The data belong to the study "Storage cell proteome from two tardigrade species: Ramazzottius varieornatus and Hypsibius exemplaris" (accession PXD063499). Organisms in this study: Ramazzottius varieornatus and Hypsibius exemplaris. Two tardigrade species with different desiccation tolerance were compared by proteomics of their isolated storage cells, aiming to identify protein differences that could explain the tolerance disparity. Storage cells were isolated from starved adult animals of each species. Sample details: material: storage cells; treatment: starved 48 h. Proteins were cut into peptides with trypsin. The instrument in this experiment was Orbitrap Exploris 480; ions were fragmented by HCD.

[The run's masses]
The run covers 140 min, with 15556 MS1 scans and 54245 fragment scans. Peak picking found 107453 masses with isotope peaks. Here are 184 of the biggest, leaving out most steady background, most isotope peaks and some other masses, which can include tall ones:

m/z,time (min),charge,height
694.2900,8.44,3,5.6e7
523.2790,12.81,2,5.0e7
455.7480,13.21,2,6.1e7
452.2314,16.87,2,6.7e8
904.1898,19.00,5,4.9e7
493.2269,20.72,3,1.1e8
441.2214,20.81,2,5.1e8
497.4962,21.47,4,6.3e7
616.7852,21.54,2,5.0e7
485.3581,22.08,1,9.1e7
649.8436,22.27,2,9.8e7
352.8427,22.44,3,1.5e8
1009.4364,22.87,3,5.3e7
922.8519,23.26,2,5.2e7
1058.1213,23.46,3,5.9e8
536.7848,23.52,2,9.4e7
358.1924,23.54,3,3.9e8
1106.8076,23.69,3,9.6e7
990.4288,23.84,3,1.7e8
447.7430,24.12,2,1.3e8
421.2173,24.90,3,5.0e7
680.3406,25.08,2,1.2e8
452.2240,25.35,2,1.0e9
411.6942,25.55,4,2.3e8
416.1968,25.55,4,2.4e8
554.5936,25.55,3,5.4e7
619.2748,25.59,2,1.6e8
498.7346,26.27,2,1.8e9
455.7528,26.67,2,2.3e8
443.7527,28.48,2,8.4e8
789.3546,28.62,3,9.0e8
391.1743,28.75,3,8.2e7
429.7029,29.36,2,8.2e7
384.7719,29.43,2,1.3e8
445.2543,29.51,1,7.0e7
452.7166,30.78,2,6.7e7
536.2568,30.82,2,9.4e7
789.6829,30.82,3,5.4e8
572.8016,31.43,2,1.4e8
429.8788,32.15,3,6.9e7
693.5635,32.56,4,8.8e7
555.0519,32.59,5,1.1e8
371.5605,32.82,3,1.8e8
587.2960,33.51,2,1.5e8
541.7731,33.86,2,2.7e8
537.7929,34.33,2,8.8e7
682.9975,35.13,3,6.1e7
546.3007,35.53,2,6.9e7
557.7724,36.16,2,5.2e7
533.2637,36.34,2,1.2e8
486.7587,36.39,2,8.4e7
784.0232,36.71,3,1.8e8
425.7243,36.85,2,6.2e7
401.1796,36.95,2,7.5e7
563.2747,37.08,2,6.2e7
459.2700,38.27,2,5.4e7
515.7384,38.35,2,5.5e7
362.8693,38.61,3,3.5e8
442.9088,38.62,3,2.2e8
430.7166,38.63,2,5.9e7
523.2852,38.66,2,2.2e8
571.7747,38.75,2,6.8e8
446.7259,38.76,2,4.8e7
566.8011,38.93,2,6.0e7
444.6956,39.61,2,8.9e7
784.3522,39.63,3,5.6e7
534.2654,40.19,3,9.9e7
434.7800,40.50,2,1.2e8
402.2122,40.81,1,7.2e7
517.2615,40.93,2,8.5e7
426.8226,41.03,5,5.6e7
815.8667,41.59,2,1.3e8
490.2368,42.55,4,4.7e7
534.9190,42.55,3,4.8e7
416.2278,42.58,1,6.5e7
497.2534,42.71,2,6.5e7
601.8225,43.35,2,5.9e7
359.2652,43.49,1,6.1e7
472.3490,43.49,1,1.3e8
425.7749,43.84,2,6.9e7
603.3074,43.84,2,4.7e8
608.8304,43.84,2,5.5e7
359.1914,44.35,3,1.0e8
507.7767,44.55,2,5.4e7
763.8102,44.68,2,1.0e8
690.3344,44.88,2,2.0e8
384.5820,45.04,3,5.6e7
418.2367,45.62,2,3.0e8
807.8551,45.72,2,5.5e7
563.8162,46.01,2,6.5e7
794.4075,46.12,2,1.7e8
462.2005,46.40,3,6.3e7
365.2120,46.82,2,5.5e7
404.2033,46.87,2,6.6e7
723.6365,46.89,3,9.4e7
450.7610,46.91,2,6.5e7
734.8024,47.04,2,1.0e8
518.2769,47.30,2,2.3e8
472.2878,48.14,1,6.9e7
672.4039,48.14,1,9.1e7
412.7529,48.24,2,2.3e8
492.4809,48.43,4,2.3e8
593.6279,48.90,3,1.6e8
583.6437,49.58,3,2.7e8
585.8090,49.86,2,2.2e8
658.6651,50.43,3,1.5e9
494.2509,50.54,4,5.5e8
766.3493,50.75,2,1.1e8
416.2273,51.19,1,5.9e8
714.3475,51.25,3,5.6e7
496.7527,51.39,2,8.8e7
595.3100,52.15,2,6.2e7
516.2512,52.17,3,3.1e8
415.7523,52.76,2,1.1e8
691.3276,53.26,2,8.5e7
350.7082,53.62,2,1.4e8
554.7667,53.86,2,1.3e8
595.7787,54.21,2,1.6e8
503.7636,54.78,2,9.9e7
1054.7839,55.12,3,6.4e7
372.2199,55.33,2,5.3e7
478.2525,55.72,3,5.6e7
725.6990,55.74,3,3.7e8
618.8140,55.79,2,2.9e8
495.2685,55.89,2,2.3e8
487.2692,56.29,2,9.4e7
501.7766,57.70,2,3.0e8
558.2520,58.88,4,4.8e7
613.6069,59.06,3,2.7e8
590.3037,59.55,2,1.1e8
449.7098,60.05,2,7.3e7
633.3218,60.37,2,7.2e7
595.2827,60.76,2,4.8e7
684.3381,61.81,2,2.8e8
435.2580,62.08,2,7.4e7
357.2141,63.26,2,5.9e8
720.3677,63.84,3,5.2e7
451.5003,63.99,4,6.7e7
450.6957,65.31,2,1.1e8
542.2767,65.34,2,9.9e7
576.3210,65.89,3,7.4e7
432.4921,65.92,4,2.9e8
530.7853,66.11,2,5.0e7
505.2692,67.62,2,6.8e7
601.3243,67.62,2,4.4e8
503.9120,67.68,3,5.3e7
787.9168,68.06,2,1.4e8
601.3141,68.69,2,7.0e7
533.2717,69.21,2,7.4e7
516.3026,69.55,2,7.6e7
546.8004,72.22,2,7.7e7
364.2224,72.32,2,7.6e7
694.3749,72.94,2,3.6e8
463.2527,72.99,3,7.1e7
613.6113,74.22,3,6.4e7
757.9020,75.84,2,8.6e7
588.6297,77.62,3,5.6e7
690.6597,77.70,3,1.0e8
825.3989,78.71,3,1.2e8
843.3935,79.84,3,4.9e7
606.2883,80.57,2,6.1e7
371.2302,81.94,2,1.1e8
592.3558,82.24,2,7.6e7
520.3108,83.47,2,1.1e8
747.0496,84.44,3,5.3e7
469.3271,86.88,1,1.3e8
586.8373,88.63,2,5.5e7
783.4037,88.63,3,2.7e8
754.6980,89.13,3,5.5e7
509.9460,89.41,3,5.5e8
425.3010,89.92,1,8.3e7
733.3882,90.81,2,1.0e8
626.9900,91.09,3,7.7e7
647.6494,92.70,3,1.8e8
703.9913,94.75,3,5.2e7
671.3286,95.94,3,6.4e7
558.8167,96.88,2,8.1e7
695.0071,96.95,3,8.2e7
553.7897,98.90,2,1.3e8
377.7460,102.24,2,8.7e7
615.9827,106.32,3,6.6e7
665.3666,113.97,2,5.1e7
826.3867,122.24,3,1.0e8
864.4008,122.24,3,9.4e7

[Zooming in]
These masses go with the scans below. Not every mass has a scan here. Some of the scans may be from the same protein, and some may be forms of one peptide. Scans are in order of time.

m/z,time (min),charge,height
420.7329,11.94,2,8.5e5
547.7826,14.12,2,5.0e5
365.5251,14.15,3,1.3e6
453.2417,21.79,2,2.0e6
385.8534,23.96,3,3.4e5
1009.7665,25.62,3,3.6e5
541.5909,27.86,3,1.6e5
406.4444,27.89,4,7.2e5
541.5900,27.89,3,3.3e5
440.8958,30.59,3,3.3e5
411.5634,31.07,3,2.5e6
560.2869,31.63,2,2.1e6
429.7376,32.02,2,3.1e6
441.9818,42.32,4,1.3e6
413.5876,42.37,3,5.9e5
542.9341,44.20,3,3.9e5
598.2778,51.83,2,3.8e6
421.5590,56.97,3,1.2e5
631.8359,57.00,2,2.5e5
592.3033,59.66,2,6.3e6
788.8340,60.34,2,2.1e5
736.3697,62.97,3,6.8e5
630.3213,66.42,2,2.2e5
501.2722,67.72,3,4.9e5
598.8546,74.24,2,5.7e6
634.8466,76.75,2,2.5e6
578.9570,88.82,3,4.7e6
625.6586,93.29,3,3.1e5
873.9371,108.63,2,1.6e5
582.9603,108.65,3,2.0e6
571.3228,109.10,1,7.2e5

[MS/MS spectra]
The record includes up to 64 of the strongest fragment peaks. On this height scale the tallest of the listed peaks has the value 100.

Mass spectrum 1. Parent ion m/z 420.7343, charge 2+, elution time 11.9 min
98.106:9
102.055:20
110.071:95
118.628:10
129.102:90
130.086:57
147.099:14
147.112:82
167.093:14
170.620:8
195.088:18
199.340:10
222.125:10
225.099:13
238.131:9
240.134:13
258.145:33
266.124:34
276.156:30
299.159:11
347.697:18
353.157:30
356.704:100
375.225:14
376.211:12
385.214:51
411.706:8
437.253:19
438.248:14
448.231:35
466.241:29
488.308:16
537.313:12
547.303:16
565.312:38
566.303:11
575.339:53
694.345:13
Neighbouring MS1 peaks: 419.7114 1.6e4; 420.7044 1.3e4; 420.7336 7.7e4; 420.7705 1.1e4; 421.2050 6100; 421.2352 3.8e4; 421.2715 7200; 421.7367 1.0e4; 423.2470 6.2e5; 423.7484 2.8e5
Assigned peaks:
- 147.112: y1
- 276.156: y2
- 375.225: y3
- 488.308: y4
- 575.339: y5
- 356.704: y6++
- 385.214: y7++
- 266.124: b3
- 353.157: b4
- 466.241: b5
- 565.312: b6
- 694.345: b7
- 129.102: y1-H2O
- 130.086: y1-NH3
- 258.145: y2-H2O
- 347.697: y6-H2O++
- 376.211: y7-H2O++
- 448.231: b5-H2O
- 547.303: b6-H2O
- 238.131: a3
- 438.248: a5
- 537.313: a6
- 167.093: GH-CO internal
- 195.088: GH internal
- 225.099: HS internal
- 437.253: HSIV internal
- 102.055: immonium E
- 110.071: immonium H
Candidates:
1) AGHSIVEK (confidence 98%)
Source protein: LEA1 (RvY_18280-1, A0A1D1W554)

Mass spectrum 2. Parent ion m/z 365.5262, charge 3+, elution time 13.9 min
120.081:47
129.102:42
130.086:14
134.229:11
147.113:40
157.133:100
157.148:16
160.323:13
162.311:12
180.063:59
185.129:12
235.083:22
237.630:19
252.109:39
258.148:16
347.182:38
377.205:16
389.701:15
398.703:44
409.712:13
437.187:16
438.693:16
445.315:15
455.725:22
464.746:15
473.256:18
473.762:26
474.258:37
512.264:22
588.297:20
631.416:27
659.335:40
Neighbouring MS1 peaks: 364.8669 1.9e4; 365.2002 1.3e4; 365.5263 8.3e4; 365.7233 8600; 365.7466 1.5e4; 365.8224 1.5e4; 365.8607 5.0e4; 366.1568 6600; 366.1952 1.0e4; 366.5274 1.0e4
Assigned peaks:
- 147.113: y1
- 377.205: y3
- 474.258: y4
- 237.630: y4++
- 588.297: y5
- 659.335: y6
- 398.703: y7++
- 455.725: y8++
- 512.264: y9++
- 185.129: b2
- 129.102: y1-H2O
- 130.086: y1-NH3
- 258.148: y2-H2O
- 389.701: y7-H2O++
- 157.133: a2
- 252.109: NH internal
Candidates:
1) ALNHANPTEK (confidence 99%)
Source protein: Thymosin beta (RvY_15927-1, A0A1D1VZP6)

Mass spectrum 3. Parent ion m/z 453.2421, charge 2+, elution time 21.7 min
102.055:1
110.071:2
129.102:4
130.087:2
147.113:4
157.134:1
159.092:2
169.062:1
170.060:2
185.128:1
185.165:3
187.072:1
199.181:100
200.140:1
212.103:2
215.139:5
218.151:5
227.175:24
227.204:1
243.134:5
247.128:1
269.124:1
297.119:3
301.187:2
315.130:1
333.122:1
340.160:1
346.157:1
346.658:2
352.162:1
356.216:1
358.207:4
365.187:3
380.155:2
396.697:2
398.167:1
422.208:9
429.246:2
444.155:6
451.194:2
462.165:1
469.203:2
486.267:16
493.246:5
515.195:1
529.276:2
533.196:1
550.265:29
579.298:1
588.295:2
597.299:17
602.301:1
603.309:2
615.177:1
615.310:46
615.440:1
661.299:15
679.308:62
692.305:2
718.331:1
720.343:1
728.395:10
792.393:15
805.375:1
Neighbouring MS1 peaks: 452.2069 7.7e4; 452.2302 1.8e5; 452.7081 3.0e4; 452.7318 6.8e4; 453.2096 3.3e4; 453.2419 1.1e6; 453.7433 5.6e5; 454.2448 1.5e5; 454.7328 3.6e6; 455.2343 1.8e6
Assigned peaks:
- 147.113: y1
- 218.151: y2
- 365.187: y3
- 422.208: y4
- 493.246: y5
- 247.128: y5++
- 550.265: y6
- 679.308: y7
- 340.160: y7++
- 792.393: y8
- 396.697: y8++
- 227.175: b2
- 356.216: b3
- 129.102: y1-H2O
- 130.087: y1-NH3
- 200.140: y2-H2O
- 301.187: y3-CH4SO
- 358.207: y4-CH4SO
- 429.246: y5-CH4SO
- 486.267: y6-CH4SO
- 615.310: y7-CH4SO
- 661.299: y7-H2O
- 728.395: y8-CH4SO
- 199.181: a2
- 169.062: EG-H2O internal
- 187.072: EG internal
- 215.139: IE-CO internal
- 243.134: IE internal
- 315.130: EGAG internal
- 333.122: GAGM[Oxidation] internal
- 102.055: immonium E
Candidates:
1) IIEGAGM[Oxidation]AK (confidence 99%)
Source protein: LEA1 (RvY_18280-1, A0A1D1W554)

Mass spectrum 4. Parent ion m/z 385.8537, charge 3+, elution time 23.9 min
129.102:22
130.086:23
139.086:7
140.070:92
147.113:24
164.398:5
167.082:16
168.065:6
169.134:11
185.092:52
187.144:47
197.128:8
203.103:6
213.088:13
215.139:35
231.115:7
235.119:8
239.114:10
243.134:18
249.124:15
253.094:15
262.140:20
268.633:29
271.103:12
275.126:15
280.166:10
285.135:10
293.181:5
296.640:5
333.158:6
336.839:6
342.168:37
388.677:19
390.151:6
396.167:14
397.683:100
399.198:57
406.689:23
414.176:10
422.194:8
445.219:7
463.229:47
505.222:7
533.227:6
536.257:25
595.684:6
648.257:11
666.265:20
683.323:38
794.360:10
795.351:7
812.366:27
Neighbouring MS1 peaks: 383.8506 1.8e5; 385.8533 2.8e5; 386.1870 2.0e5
Assigned peaks: -
Candidates: unidentified

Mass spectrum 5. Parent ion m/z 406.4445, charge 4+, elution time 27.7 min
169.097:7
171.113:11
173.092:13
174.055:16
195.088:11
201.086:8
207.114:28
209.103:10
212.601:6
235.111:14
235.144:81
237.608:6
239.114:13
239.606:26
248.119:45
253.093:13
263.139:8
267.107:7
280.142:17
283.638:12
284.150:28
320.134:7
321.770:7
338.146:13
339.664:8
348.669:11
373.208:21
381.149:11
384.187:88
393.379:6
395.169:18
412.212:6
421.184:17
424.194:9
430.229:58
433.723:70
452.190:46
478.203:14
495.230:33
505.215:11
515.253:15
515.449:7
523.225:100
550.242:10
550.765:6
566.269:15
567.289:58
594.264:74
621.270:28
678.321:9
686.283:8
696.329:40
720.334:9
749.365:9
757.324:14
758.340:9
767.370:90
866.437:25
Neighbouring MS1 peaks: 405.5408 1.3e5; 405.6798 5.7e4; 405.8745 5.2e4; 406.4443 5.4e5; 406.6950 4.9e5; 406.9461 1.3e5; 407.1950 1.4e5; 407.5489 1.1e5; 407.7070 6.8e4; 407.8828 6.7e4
Assigned peaks:
- 373.208: y3
- 430.229: y4
- 567.289: y5
- 284.150: y5++
- 696.329: y6
- 348.669: y6++
- 767.370: y7
- 384.187: y7++
- 866.437: y8
- 433.723: y8++
- 515.253: y9++
- 280.142: b3
- 395.169: b4
- 452.190: b5
- 523.225: b6
- 594.264: b7
- 757.324: b8
- 678.321: y6-H2O
- 339.664: y6-H2O++
- 749.365: y7-H2O
- 505.215: b6-H2O
- 424.194: a5
- 495.230: a6
- 566.269: a7
- 171.113: VA internal
- 173.092: AE-CO internal
- 195.088: HG internal
- 201.086: AE internal
- 209.103: AH internal
- 235.144: YV-CO internal
- 239.114: EH-CO internal
- 253.093: HD internal
- 263.139: YV internal
- 267.107: EH internal
- 320.134: AEH-H2O internal
- 338.146: AEH internal
- 381.149: AHDG internal
- 421.184: EHGP internal
Candidates:
1) AAHDGAAYVAEHGPEK (confidence 99%)
Source protein: LEA1 (RvY_18280-1, A0A1D1W554)

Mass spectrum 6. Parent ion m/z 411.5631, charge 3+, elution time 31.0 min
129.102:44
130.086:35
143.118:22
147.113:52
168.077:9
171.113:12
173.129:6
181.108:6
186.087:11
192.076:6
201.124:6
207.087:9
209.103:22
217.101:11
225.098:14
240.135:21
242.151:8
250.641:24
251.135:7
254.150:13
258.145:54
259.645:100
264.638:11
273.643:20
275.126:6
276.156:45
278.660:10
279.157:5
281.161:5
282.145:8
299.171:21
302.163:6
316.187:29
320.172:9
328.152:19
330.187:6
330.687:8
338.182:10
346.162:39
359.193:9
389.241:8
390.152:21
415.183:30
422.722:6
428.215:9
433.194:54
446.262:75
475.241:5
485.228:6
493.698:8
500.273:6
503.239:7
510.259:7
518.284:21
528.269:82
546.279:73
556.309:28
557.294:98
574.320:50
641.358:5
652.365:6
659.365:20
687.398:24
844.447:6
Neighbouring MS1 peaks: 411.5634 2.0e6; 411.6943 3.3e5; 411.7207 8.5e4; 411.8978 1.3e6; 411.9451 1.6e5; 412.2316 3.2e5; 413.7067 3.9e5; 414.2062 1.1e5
Assigned peaks:
- 147.113: y1
- 276.156: y2
- 389.241: y3
- 446.262: y4
- 574.320: y5
- 687.398: y6
- 209.103: b2
- 346.162: b3
- 433.194: b4
- 217.101: b4++
- 546.279: b5
- 273.643: b5++
- 659.365: b6
- 330.187: b6++
- 844.447: b8
- 422.722: b8++
- 129.102: y1-H2O
- 130.086: y1-NH3
- 258.145: y2-H2O
- 556.309: y5-H2O
- 557.294: y5-NH3
- 278.660: y5-H2O++
- 328.152: b3-H2O
- 415.183: b4-H2O
- 528.269: b5-H2O
- 264.638: b5-H2O++
- 641.358: b6-H2O
- 181.108: a2
- 518.284: a5
- 143.118: GI-CO internal
- 171.113: GI internal
- 173.129: SL-CO internal
- 186.087: QG internal
- 201.124: SL internal
- 207.087: HS-H2O internal
- 225.098: HS internal
- 242.151: IQ internal
- 275.126: HH internal
- 299.171: IQG internal
- 320.172: HSL-H2O internal
- 338.182: HSL internal
- 428.215: QGIE internal
- 475.241: HHSL internal
Candidates:
1) AHHSLIQGIEK (confidence 99%)
Source protein: Thymosin beta (RvY_15927-1, A0A1D1VZP6)

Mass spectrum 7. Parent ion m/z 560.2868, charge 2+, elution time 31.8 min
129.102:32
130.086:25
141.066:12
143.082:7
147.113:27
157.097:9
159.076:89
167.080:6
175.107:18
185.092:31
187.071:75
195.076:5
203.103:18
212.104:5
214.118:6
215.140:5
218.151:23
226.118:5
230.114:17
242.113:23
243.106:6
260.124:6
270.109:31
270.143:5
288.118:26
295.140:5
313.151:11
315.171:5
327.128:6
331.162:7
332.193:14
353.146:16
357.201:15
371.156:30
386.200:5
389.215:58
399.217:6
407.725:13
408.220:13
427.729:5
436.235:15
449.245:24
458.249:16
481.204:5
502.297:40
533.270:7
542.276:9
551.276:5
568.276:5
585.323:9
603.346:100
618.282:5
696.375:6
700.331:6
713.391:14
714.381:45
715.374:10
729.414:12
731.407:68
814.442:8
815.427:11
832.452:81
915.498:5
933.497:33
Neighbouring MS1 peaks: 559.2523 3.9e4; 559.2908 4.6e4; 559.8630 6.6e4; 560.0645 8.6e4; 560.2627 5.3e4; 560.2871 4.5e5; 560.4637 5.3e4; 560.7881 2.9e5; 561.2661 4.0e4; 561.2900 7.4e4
Assigned peaks:
- 147.113: y1
- 218.151: y2
- 332.193: y3
- 389.215: y4
- 502.297: y5
- 603.346: y6
- 731.407: y7
- 832.452: y8
- 933.497: y9
- 187.071: b2
- 288.118: b3
- 129.102: y1-H2O
- 130.086: y1-NH3
- 713.391: y7-H2O
- 714.381: y7-NH3
- 357.201: y7-H2O++
- 814.442: y8-H2O
- 815.427: y8-NH3
- 407.725: y8-H2O++
- 408.220: y8-NH3++
- 915.498: y9-H2O
- 458.249: y9-H2O++
- 270.109: b3-H2O
- 371.156: b4-H2O
- 159.076: a2
- 260.124: a3
- 551.276: precursor-H2O++
- 175.107: TT-CO internal
- 185.092: TT-H2O internal
- 203.103: TT internal
- 212.104: TQ-H2O internal
- 215.140: TL internal
- 230.114: TQ internal
- 313.151: TTQ-H2O internal
- 331.162: TTQ internal
Candidates:
1) DATTQTLGNAK (confidence 99%)
Source protein: LEA1 (RvY_18280-1, A0A1D1W554)

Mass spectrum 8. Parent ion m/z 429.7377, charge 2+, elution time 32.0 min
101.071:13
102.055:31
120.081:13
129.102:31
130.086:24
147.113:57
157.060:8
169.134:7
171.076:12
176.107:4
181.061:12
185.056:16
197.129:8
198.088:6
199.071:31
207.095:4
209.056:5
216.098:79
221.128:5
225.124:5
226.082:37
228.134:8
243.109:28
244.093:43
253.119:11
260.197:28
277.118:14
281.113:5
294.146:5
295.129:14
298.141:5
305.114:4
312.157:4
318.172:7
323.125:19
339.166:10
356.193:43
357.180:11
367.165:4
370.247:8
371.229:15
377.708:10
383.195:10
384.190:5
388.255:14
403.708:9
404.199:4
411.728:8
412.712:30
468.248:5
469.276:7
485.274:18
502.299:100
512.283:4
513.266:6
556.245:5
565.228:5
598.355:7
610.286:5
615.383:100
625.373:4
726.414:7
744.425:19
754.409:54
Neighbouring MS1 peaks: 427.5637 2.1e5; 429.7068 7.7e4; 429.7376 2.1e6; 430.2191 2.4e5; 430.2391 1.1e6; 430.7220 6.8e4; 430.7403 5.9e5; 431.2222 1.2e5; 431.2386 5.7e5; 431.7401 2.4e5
Assigned peaks:
- 147.113: y1
- 260.197: y2
- 388.255: y3
- 502.299: y4
- 615.383: y5
- 744.425: y6
- 244.093: b2
- 357.180: b3
- 129.102: y1-H2O
- 130.086: y1-NH3
- 370.247: y3-H2O
- 371.229: y3-NH3
- 485.274: y4-NH3
- 598.355: y5-NH3
- 726.414: y6-H2O
- 226.082: b2-H2O
- 339.166: b3-H2O
- 216.098: a2
- 228.134: LN internal
- 243.109: NQ internal
- 356.193: LNQ internal
- 469.276: LNQI internal
- 101.071: immonium Q
- 102.055: immonium E
Candidates:
1) NELNQIK (confidence 99%)
Source protein: Thymosin beta (RvY_15927-1, A0A1D1VZP6)

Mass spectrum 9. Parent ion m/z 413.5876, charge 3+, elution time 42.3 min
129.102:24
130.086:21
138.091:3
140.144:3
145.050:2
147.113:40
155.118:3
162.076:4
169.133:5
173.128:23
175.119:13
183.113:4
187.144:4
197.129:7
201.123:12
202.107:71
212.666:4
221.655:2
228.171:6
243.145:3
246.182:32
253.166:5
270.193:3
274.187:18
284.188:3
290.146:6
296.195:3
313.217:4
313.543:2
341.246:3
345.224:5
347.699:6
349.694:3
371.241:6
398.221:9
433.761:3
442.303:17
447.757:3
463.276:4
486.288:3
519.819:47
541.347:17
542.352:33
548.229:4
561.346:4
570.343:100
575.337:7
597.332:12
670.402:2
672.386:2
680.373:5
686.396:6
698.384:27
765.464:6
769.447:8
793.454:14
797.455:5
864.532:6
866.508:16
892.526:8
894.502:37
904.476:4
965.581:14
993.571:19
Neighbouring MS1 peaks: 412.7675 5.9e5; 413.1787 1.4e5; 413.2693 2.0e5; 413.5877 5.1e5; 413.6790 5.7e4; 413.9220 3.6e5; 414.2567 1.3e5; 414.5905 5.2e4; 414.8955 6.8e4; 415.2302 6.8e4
Assigned peaks:
- 147.113: y1
- 246.182: y2
- 173.128: y3++
- 442.303: y4
- 221.655: y4++
- 672.386: y6
- 769.447: y7
- 463.276: y8++
- 519.819: y9++
- 570.343: y10++
- 201.123: b2
- 284.188: b5++
- 797.455: b7
- 894.502: b8
- 447.757: b8++
- 993.571: b9
- 129.102: y1-H2O
- 130.086: y1-NH3
- 228.171: y2-H2O
- 561.346: y10-H2O++
- 183.113: b2-H2O
- 296.195: b3-H2O
- 866.508: a8
- 965.581: a9
- 169.133: PV-CO internal
- 197.129: PV internal
- 270.193: LR internal
- 371.241: TLR internal
Candidates:
1) VTLRPTEPVVK (confidence 99%)
Source protein: Thymosin beta (RvY_15927-1, A0A1D1VZP6)

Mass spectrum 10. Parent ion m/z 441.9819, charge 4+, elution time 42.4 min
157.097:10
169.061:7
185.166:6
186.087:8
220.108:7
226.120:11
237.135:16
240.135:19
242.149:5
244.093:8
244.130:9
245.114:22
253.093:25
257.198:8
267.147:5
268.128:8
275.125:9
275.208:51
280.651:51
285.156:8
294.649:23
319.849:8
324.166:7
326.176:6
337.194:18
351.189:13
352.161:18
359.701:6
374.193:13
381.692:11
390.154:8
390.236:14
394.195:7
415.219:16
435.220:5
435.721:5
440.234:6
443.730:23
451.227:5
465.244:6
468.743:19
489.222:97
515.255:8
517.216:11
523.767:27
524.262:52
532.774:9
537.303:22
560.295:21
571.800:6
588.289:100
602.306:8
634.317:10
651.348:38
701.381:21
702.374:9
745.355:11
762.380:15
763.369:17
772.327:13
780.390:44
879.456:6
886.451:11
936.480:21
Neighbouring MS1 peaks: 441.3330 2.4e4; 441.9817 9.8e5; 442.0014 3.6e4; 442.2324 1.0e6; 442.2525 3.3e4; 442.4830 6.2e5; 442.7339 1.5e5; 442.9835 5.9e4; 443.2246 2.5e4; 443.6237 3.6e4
Assigned peaks:
- 275.208: y2
- 390.236: y3
- 537.303: y4
- 651.348: y5
- 326.176: y5++
- 780.390: y6
- 879.456: y7
- 440.234: y7++
- 936.480: y8
- 468.743: y8++
- 532.774: y9++
- 237.135: b2
- 374.193: b3
- 489.222: b4
- 245.114: b4++
- 588.289: b5
- 294.649: b5++
- 701.381: b6
- 351.189: b6++
- 415.219: b7++
- 886.451: b8
- 443.730: b8++
- 257.198: y2-H2O
- 634.317: y5-NH3
- 762.380: y6-H2O
- 763.369: y6-NH3
- 381.692: y6-H2O++
- 523.767: y9-H2O++
- 524.262: y9-NH3++
- 435.220: b8-NH3++
- 560.295: a5
- 157.097: GV internal
- 186.087: QG internal
- 242.149: IQ internal
- 244.093: EN internal
- 244.130: DK internal
- 253.093: HD internal
- 275.125: HH internal
- 285.156: QGV internal
- 352.161: HDV internal
- 390.154: HHD internal
- 465.244: HDVI internal
- 435.721: b8-NH3++ iso1
Candidates:
1) VHHDVIQGVENFDKK (confidence 99%)
Source protein: Thymosin beta (RvY_15927-1, A0A1D1VZP6)

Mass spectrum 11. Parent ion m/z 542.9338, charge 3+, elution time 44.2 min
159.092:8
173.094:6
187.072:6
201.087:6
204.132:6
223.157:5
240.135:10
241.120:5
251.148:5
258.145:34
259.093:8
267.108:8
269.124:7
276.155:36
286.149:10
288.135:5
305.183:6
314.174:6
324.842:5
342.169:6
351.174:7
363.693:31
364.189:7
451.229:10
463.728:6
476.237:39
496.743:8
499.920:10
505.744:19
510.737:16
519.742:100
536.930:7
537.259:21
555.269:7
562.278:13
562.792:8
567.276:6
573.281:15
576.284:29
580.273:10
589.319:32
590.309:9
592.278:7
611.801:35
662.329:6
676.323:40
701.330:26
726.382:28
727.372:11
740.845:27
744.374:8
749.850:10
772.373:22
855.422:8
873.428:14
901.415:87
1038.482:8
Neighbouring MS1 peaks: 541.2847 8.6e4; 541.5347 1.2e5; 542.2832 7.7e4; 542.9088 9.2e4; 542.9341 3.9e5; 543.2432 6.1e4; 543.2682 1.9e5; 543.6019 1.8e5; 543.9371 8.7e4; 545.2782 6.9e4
Assigned peaks:
- 276.155: y2
- 476.237: y4
- 589.319: y5
- 726.382: y6
- 363.693: y6++
- 855.422: y7
- 463.728: y8++
- 499.920: y12+++
- 286.149: b2
- 573.281: b4
- 701.330: b5
- 351.174: b5++
- 772.373: b6
- 901.415: b7
- 1038.482: b8
- 519.742: b8++
- 576.284: b9++
- 611.801: b10++
- 676.323: b11++
- 740.845: b12++
- 258.145: y2-H2O
- 662.329: y11-H2O++
- 269.124: b2-NH3
- 555.269: b4-H2O
- 342.169: b5-H2O++
- 510.737: b8-H2O++
- 567.276: b9-H2O++
- 744.374: a6
- 873.428: a7
- 536.930: precursor-H2O+++
- 537.259: precursor-NH3+++
- 173.094: AE-CO internal
- 201.087: AE internal
- 223.157: HL-CO internal
- 251.148: HL internal
- 259.093: EE internal
- 267.108: EH internal
- 288.135: WT internal
- 314.174: LAE internal
- 451.229: AEHL internal
- 159.092: immonium W
Candidates:
1) ERWTQAEHLAEEK (confidence 99%)
Source protein: LEA1 (RvY_18280-1, A0A1D1W554)

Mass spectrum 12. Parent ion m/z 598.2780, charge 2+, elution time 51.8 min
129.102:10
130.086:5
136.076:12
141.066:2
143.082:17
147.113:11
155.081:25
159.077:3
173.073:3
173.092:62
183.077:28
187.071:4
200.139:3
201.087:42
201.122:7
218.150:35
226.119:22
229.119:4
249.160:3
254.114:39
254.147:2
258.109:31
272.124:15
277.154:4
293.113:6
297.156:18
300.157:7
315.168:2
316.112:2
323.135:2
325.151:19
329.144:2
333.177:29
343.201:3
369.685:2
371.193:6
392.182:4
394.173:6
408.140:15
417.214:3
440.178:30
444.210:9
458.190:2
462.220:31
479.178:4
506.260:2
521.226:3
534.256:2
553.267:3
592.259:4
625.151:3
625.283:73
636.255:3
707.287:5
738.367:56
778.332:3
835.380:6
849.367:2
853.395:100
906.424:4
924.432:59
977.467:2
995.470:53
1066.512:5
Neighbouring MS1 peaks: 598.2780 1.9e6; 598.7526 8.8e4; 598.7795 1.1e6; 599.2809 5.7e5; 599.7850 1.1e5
Assigned peaks:
- 147.113: y1
- 218.150: y2
- 333.177: y3
- 462.220: y4
- 625.283: y5
- 738.367: y6
- 369.685: y6++
- 853.395: y7
- 924.432: y8
- 995.470: y9
- 1066.512: y10
- 201.087: b2
- 272.124: b3
- 458.190: b5
- 129.102: y1-H2O
- 130.086: y1-NH3
- 200.139: y2-H2O
- 201.122: y2-NH3
- 315.168: y3-H2O
- 444.210: y4-H2O
- 835.380: y7-H2O
- 906.424: y8-H2O
- 977.467: y9-H2O
- 183.077: b2-H2O
- 254.114: b3-H2O
- 325.151: b4-H2O
- 440.178: b5-H2O
- 553.267: b6-H2O
- 173.092: a2
- 143.082: AA internal
- 159.077: AD-CO internal
- 187.071: AD internal
- 229.119: DL internal
- 249.160: LY-CO internal
- 258.109: AAD internal
- 277.154: LY internal
- 293.113: YE internal
- 300.157: ADL internal
- 316.112: EDA internal
- 329.144: AAAD internal
- 371.193: AADL internal
- 392.182: DLY internal
- 408.140: YED internal
- 479.178: YEDA internal
- 521.226: DLYE internal
- 136.076: immonium Y
Candidates:
1) EAAADLYEDAK (confidence 99%)
Source protein: LEA1 (RvY_18280-1, A0A1D1W554)

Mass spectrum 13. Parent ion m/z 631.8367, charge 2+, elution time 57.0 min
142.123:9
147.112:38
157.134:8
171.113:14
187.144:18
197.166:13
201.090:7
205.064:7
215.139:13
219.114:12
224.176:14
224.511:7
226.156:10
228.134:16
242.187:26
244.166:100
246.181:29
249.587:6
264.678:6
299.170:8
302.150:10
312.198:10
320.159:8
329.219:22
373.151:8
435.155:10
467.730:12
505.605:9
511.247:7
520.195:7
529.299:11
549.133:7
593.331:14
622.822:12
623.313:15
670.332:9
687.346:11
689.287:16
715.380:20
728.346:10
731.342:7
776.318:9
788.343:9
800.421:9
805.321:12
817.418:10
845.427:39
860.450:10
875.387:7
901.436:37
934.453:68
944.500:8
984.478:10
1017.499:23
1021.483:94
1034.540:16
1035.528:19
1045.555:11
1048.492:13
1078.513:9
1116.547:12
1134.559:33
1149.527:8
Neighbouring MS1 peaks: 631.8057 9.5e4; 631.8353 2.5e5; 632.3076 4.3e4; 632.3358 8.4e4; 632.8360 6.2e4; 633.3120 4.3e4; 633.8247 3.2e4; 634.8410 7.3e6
Assigned peaks:
- 147.112: y1
- 246.181: y2
- 593.331: y5
- 934.453: y8
- 467.730: y8++
- 1021.483: y9
- 511.247: y9++
- 1134.559: y10
- 242.187: b2
- 329.219: b3
- 670.332: b6
- 817.418: b7
- 1017.499: b9
- 1116.547: b10
- 224.176: b2-H2O
- 622.822: precursor-H2O++
- 219.114: FA internal
Candidates:
1) KLSPEDFAEVK (confidence 99%)
Source protein: EF-hand domain-containing protein (RvY_12712-1, A0A1D1VQV6)

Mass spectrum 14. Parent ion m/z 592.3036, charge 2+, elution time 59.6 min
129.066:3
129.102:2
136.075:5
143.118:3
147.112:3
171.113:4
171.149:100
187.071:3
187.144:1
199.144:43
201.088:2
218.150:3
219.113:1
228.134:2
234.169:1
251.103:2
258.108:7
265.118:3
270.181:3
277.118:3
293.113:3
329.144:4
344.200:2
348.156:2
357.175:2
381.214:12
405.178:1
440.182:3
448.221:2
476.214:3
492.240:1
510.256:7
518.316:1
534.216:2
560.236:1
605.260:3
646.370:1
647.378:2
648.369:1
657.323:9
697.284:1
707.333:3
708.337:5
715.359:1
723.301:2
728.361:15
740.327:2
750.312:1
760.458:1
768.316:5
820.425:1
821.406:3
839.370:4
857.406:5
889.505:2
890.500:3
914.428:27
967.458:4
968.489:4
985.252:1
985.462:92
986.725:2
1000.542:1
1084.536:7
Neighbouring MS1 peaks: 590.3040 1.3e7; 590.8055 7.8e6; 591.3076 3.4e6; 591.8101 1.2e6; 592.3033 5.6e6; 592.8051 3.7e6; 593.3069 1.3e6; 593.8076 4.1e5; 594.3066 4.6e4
Assigned peaks:
- 147.112: y1
- 218.150: y2
- 381.214: y3
- 510.256: y4
- 657.323: y5
- 728.361: y6
- 857.406: y7
- 914.428: y8
- 985.462: y9
- 1084.536: y10
- 199.144: b2
- 270.181: b3
- 129.102: y1-H2O
- 492.240: y4-H2O
- 967.458: y9-H2O
- 171.149: a2
- 129.066: AG internal
- 143.118: VA-CO internal
- 171.113: VA internal
- 187.071: GE internal
- 201.088: EA internal
- 219.113: AF internal
- 228.134: VAG internal
- 258.108: AGE internal
- 265.118: EY-CO internal
- 277.118: FE internal
- 293.113: EY internal
- 329.144: AGEA internal
- 348.156: EAF internal
- 357.175: VAGE internal
- 405.178: GEAF internal
- 440.182: FEY internal
- 136.075: immonium Y
Candidates:
1) VVAGEAFEYAK (confidence 99%)
Source protein: LEA1 (RvY_18280-1, A0A1D1W554)

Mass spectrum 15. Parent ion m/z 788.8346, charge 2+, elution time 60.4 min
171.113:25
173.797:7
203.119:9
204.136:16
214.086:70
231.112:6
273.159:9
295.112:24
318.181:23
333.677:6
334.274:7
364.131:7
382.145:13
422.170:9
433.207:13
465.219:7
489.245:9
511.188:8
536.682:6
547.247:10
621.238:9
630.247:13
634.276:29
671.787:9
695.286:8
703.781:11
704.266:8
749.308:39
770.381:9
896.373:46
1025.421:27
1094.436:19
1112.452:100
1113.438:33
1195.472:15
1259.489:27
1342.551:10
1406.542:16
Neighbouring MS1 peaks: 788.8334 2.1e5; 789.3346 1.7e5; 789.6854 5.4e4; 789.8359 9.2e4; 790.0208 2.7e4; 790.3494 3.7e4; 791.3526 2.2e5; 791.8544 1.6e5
Assigned peaks:
- 204.136: y2
- 433.207: y4
- 547.247: y5
- 634.276: y6
- 749.308: y7
- 896.373: y8
- 1025.421: y9
- 1112.452: y10
- 1259.489: y11
- 630.247: y11++
- 1406.542: y12
- 703.781: y12++
- 171.113: b2
- 318.181: b3
- 465.219: b4
- 1094.436: y10-H2O
- 621.238: y11-H2O++
- 1342.551: y12-CH4SO
- 671.787: y12-CH4SO++
- 295.112: FM[Oxidation] internal
- 364.131: FM[Oxidation]S-H2O internal
- 382.145: FM[Oxidation]S internal
- 511.188: FM[Oxidation]SE internal
Candidates:
1) AVFM[Oxidation]SEFDSNNDGK (confidence 99%)
Source protein: EF-hand domain-containing protein (RvY_12712-1, A0A1D1VQV6)

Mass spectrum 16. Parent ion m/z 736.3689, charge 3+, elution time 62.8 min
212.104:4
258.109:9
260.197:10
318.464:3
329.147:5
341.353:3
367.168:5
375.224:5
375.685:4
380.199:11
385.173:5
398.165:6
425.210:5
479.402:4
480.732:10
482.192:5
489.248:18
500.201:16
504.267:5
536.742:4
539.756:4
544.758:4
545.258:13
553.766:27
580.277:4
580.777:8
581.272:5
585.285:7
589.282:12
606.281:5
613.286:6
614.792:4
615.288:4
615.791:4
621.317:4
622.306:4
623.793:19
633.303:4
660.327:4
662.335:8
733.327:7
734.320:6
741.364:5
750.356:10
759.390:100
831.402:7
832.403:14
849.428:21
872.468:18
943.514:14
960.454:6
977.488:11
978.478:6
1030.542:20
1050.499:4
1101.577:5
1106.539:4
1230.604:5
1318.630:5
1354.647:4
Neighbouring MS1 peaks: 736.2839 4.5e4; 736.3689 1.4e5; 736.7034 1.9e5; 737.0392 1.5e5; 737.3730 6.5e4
Assigned peaks:
- 260.197: y2
- 375.224: y3
- 504.267: y4
- 662.335: y6
- 759.390: y7
- 380.199: y7++
- 872.468: y8
- 943.514: y9
- 1030.542: y10
- 1101.577: y11
- 1230.604: y12
- 621.317: b5
- 750.356: b6
- 375.685: b6++
- 849.428: b7
- 425.210: b7++
- 977.488: b8
- 489.248: b8++
- 1106.539: b9
- 553.766: b9++
- 589.282: b10++
- 741.364: y7-H2O
- 733.327: b6-NH3
- 367.168: b6-NH3++
- 831.402: b7-H2O
- 832.403: b7-NH3
- 960.454: b8-NH3
- 480.732: b8-NH3++
- 544.758: b9-H2O++
- 545.258: b9-NH3++
- 580.277: b10-H2O++
- 580.777: b10-NH3++
- 623.793: b11-H2O++
- 258.109: QE internal
- 329.147: QEA internal
- 385.173: PSAE internal
- 500.201: PSAED internal
- 613.286: PSAEDL internal
Candidates:
1) QLNHQEVQEASALPSAEDLK (confidence 99%)
Source protein: Thymosin beta (RvY_15927-1, A0A1D1VZP6)

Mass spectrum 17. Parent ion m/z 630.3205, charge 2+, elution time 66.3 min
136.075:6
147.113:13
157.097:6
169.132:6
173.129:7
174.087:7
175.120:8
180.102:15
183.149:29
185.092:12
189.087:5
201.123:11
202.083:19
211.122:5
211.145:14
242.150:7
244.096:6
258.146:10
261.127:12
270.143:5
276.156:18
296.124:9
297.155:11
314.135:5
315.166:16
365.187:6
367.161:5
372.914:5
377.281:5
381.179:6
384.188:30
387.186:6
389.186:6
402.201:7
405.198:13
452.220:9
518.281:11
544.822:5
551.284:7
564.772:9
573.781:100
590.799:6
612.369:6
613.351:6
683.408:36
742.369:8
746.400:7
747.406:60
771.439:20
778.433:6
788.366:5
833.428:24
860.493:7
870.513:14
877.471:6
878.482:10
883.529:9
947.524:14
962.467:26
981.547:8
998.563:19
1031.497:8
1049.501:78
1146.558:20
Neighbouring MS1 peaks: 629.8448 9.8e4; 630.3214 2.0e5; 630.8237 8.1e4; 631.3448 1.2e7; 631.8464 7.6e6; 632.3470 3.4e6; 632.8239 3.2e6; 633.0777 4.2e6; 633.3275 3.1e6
Assigned peaks:
- 147.113: y1
- 276.156: y2
- 405.198: y3
- 518.281: y4
- 746.400: y6
- 833.428: y7
- 962.467: y8
- 1049.501: y9
- 1146.558: y10
- 573.781: y10++
- 211.145: b2
- 742.369: b7
- 258.146: y2-H2O
- 387.186: y3-H2O
- 613.351: y5-H2O
- 365.187: y6-NH3++
- 1031.497: y9-H2O
- 564.772: y10-H2O++
- 183.149: a2
- 157.097: PS-CO internal
- 185.092: PS internal
- 296.124: PSE-H2O internal
- 314.135: PSE internal
Candidates:
1) LPSESDLIEEK (confidence 99%)
Source protein: Thymosin beta (RvY_15927-1, A0A1D1VZP6)

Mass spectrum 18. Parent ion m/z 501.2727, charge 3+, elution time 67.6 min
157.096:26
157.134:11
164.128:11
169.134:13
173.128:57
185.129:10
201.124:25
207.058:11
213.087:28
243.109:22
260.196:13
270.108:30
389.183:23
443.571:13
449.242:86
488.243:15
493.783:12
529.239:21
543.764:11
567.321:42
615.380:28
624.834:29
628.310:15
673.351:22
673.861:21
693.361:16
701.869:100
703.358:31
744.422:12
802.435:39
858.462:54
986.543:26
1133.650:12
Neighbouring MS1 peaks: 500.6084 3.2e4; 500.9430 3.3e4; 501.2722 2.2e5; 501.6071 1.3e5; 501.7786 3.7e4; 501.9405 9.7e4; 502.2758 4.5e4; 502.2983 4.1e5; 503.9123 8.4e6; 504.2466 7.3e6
Relative to scan 8, this peptide measures about 643.34 Da heavier. The peaks in common include scan 8's y2, y5 and y6.
Assigned peaks:
- 260.196: y2
- 615.380: y5
- 744.422: y6
- 858.462: y7
- 493.783: y8++
- 567.321: y9++
- 624.834: y10++
- 673.351: y11++
- 449.242: y11+++
- 701.869: y12++
- 157.096: b2
- 693.361: y12-NH3++
- 213.087: PD internal
- 243.109: NQ internal
- 270.108: GPD internal
Candidates:
1) VGPDFKNELNQIK (confidence 99%)
Source protein: Thymosin beta (RvY_15927-1, A0A1D1VZP6)

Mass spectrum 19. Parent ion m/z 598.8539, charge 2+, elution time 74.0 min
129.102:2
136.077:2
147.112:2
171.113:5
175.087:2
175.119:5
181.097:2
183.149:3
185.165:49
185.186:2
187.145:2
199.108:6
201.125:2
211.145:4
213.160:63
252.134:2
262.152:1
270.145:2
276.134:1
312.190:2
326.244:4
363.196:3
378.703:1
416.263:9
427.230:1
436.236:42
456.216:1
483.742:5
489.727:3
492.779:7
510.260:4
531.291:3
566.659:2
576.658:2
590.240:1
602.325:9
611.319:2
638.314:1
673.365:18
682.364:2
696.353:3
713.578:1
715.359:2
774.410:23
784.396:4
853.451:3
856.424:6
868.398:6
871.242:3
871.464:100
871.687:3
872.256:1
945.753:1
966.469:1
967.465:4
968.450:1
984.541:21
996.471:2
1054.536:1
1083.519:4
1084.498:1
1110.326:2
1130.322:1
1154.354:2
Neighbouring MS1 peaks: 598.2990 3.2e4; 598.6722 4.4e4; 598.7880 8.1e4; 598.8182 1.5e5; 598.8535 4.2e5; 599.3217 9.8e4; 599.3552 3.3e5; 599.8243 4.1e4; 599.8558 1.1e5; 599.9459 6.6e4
Assigned peaks:
- 175.119: y1
- 416.263: y3
- 531.291: y4
- 602.325: y5
- 673.365: y6
- 774.410: y7
- 871.464: y8
- 436.236: y8++
- 984.541: y9
- 492.779: y9++
- 213.160: b2
- 326.244: b3
- 378.703: y7-H2O++
- 853.451: y8-H2O
- 427.230: y8-H2O++
- 185.165: a2
- 171.113: PT-CO internal
- 181.097: PT-H2O internal
- 183.149: LP-CO internal
- 199.108: PT internal
- 211.145: LP internal
- 252.134: PTA-H2O internal
- 270.145: PTA internal
- 312.190: LPT internal
Candidates:
1) IVLPTAADIQR (confidence 99%)
Source protein: Thymosin beta (RvY_15927-1, A0A1D1VZP6)

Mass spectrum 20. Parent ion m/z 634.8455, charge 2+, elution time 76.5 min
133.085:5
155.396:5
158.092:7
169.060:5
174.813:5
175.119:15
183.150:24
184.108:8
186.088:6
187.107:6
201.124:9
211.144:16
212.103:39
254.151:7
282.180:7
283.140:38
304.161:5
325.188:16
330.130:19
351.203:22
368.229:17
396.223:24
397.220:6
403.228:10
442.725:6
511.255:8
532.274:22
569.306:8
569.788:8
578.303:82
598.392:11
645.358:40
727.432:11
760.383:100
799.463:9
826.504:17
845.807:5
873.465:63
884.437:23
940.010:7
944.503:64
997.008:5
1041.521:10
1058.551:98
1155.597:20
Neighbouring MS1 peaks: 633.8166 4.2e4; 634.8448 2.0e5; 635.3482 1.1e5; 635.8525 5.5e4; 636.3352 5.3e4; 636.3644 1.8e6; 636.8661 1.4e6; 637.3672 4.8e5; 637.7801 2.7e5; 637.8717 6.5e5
Assigned peaks:
- 175.119: y1
- 304.161: y2
- 403.228: y3
- 532.274: y4
- 645.358: y5
- 760.383: y6
- 873.465: y7
- 944.503: y8
- 1058.551: y9
- 1155.597: y10
- 578.303: y10++
- 211.144: b2
- 325.188: b3
- 396.223: b4
- 158.092: y1-NH3
- 1041.521: y9-NH3
- 569.306: y10-H2O++
- 569.788: y10-NH3++
- 183.150: a2
- 368.229: a4
- 184.108: PN-CO internal
- 186.088: NA internal
- 212.103: PN internal
- 283.140: PNA internal
- 511.255: PNAID internal
Candidates:
1) LPNAIDIEVER (confidence 99%)
Source protein: Thymosin beta (RvY_15927-1, A0A1D1VZP6)

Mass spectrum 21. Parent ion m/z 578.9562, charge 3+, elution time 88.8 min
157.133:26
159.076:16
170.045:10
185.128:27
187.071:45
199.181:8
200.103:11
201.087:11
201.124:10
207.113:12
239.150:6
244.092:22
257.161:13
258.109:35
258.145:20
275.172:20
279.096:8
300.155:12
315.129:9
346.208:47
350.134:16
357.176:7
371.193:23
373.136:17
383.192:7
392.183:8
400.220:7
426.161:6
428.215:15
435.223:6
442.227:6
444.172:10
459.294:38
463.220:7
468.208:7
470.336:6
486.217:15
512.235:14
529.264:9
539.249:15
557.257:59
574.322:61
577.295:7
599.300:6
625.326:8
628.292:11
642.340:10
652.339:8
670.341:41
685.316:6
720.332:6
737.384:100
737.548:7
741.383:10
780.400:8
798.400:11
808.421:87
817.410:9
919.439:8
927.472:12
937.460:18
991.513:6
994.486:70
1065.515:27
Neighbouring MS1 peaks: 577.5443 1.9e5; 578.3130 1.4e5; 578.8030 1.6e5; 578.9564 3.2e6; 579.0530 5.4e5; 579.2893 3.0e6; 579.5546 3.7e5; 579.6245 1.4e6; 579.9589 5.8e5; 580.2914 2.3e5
Assigned peaks:
- 275.172: y2
- 346.208: y3
- 459.294: y4
- 574.322: y5
- 737.384: y6
- 808.421: y7
- 937.460: y8
- 994.486: y9
- 1065.515: y10
- 185.128: b2
- 300.155: b3
- 357.176: b4
- 428.215: b5
- 557.257: b6
- 670.341: b7
- 741.383: b8
- 798.400: b9
- 257.161: y2-H2O
- 258.145: y2-NH3
- 539.249: b6-H2O
- 157.133: a2
- 400.220: a5
- 529.264: a6
- 159.076: AD-CO internal
- 187.071: AD internal
- 200.103: AQ internal
- 201.087: AE internal
- 244.092: ADG internal
- 258.109: GAE internal
- 279.096: YD internal
- 315.129: ADGA internal
- 350.134: AYD internal
- 371.193: GAEL internal
- 373.136: DGAE internal
- 392.183: YDI internal
- 463.220: AYDI internal
Candidates:
1) LADGAELAGEAYDIAQK (confidence 99%)
Source protein: LEA1 (RvY_18280-1, A0A1D1W554)

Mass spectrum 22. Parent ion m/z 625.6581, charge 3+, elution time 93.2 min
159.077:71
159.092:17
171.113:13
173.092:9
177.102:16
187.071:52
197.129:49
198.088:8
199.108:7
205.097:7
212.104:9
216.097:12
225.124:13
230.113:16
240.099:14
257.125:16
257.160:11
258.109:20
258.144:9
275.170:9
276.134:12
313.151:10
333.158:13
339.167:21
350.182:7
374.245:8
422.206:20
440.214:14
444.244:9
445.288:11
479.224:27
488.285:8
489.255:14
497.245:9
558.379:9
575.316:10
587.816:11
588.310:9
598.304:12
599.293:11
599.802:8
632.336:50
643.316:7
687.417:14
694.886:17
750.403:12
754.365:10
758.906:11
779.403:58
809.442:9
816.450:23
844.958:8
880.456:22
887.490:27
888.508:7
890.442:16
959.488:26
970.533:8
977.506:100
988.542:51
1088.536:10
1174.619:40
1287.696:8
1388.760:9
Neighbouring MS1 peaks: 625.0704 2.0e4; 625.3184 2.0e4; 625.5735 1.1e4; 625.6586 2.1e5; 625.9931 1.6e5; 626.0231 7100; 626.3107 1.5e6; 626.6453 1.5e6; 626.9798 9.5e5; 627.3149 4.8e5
Assigned peaks:
- 374.245: y3
- 445.288: y4
- 558.379: y5
- 687.417: y6
- 816.450: y7
- 887.490: y8
- 444.244: y8++
- 988.542: y9
- 1174.619: y10
- 587.816: y10++
- 1287.696: y11
- 1388.760: y12
- 694.886: y12++
- 758.906: y13++
- 809.442: y14++
- 844.958: y15++
- 880.456: y16++
- 187.071: b2
- 258.109: b3
- 970.533: y9-H2O
- 750.403: y13-NH3++
- 240.099: b3-H2O
- 159.077: a2
- 230.113: a3
- 173.092: AT internal
- 159.092: immonium W
Candidates:
1) DAATQTLWTAEELAARK (confidence 99%)
Source protein: LEA1 (RvY_18280-1, A0A1D1W554)

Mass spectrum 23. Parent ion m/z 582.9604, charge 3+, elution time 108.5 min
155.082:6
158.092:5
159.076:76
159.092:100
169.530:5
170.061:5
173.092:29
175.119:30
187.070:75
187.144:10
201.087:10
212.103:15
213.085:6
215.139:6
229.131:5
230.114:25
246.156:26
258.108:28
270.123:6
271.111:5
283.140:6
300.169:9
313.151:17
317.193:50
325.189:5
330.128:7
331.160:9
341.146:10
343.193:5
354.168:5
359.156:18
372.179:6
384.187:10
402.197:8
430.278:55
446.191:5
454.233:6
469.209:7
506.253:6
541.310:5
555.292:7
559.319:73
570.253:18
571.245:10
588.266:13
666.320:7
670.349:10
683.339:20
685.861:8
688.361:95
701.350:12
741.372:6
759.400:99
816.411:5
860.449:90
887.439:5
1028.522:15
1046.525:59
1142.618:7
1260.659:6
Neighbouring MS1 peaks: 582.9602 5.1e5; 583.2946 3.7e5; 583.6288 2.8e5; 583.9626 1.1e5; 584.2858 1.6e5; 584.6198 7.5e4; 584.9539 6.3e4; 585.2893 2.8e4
Compared with scan 22, this peptide measures about 128.09 Da lighter. Recurring here: scan 22's b2 and b3. Moved by the same mass: that scan's y3 to 246.156 (y2 here), y4 to 317.193 (y3 here), y5 to 430.278 (y4 here), y6 to 559.319 (y5 here), y7 to 688.361 (y6 here).
Assigned peaks:
- 175.119: y1
- 246.156: y2
- 317.193: y3
- 430.278: y4
- 559.319: y5
- 688.361: y6
- 759.400: y7
- 860.449: y8
- 1046.525: y9
- 1260.659: y11
- 187.070: b2
- 258.108: b3
- 359.156: b4
- 588.266: b6
- 701.350: b7
- 158.092: y1-NH3
- 229.131: y2-NH3
- 300.169: y3-NH3
- 541.310: y5-H2O
- 670.349: y6-H2O
- 1028.522: y9-H2O
- 685.861: y12-H2O++
- 341.146: b4-H2O
- 469.209: b5-H2O
- 570.253: b6-H2O
- 683.339: b7-H2O
- 159.076: a2
- 230.114: a3
- 331.160: a4
- 155.082: AT-H2O internal
- 173.092: AT internal
- 187.144: TL-CO internal
- 201.087: AE internal
- 215.139: TL internal
- 330.128: AEE internal
- 354.168: EEL-H2O internal
- 372.179: EEL internal
- 402.197: ATQT internal
- 159.092: immonium W
Candidates:
1) DAATQTLWTAEELAAR (confidence 99%)
Source protein: LEA1 (RvY_18280-1, A0A1D1W554)

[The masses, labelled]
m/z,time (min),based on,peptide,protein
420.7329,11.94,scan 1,AGHSIVEK,LEA1 (A0A1D1W554)
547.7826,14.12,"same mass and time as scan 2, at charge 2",ALNHANPTEK,Thymosin beta (A0A1D1VZP6)
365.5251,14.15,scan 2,ALNHANPTEK,Thymosin beta (A0A1D1VZP6)
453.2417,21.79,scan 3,IIEGAGM[Oxidation]AK,LEA1 (A0A1D1W554)
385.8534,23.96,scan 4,unassigned,-
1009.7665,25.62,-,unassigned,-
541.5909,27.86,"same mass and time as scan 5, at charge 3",AAHDGAAYVAEHGPEK,LEA1 (A0A1D1W554)
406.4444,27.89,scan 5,AAHDGAAYVAEHGPEK,LEA1 (A0A1D1W554)
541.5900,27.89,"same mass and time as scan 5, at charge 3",AAHDGAAYVAEHGPEK,LEA1 (A0A1D1W554)
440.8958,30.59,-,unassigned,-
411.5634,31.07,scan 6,AHHSLIQGIEK,Thymosin beta (A0A1D1VZP6)
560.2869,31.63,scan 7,DATTQTLGNAK,LEA1 (A0A1D1W554)
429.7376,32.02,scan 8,NELNQIK,Thymosin beta (A0A1D1VZP6)
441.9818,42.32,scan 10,VHHDVIQGVENFDKK,Thymosin beta (A0A1D1VZP6)
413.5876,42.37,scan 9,VTLRPTEPVVK,Thymosin beta (A0A1D1VZP6)
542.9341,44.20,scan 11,ERWTQAEHLAEEK,LEA1 (A0A1D1W554)
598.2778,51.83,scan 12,EAAADLYEDAK,LEA1 (A0A1D1W554)
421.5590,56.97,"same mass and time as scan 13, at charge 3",KLSPEDFAEVK,EF-hand domain-containing protein (A0A1D1VQV6)
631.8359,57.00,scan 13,KLSPEDFAEVK,EF-hand domain-containing protein (A0A1D1VQV6)
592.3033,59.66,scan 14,VVAGEAFEYAK,LEA1 (A0A1D1W554)
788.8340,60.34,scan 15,AVFM[Oxidation]SEFDSNNDGK,EF-hand domain-containing protein (A0A1D1VQV6)
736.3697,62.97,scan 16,QLNHQEVQEASALPSAEDLK,Thymosin beta (A0A1D1VZP6)
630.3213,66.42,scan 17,LPSESDLIEEK,Thymosin beta (A0A1D1VZP6)
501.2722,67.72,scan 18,VGPDFKNELNQIK,Thymosin beta (A0A1D1VZP6)
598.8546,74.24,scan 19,IVLPTAADIQR,Thymosin beta (A0A1D1VZP6)
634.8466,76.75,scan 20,LPNAIDIEVER,Thymosin beta (A0A1D1VZP6)
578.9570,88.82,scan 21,LADGAELAGEAYDIAQK,LEA1 (A0A1D1W554)
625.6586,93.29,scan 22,DAATQTLWTAEELAARK,LEA1 (A0A1D1W554)
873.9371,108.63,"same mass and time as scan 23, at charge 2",DAATQTLWTAEELAAR,LEA1 (A0A1D1W554)
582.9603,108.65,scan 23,DAATQTLWTAEELAAR,LEA1 (A0A1D1W554)
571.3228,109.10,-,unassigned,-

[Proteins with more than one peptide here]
- Scans 1, 3, 5, 7, 11, 12, 14, 21, 22 and 23: 10 peptides of LEA1 (RvY_18280-1, A0A1D1W554). These scans cover residues 29-50, 53-69, 73-85, 92-107, 113-129, 159-167, 188-195 and 223-233 of its 247 residues.
- Scans 2, 6, 8, 9, 10, 16, 17, 18, 19 and 20: 10 peptides of Thymosin beta (RvY_15927-1, A0A1D1VZP6). These scans cover residues 54-64, 78-88, 104-114, 129-141, 153-163, 179-198 and 202-237 of its 245 residues.
- Scans 13 and 15: 2 peptides of EF-hand domain-containing protein (RvY_12712-1, A0A1D1VQV6). These scans cover residues 84-108 of its 351 residues.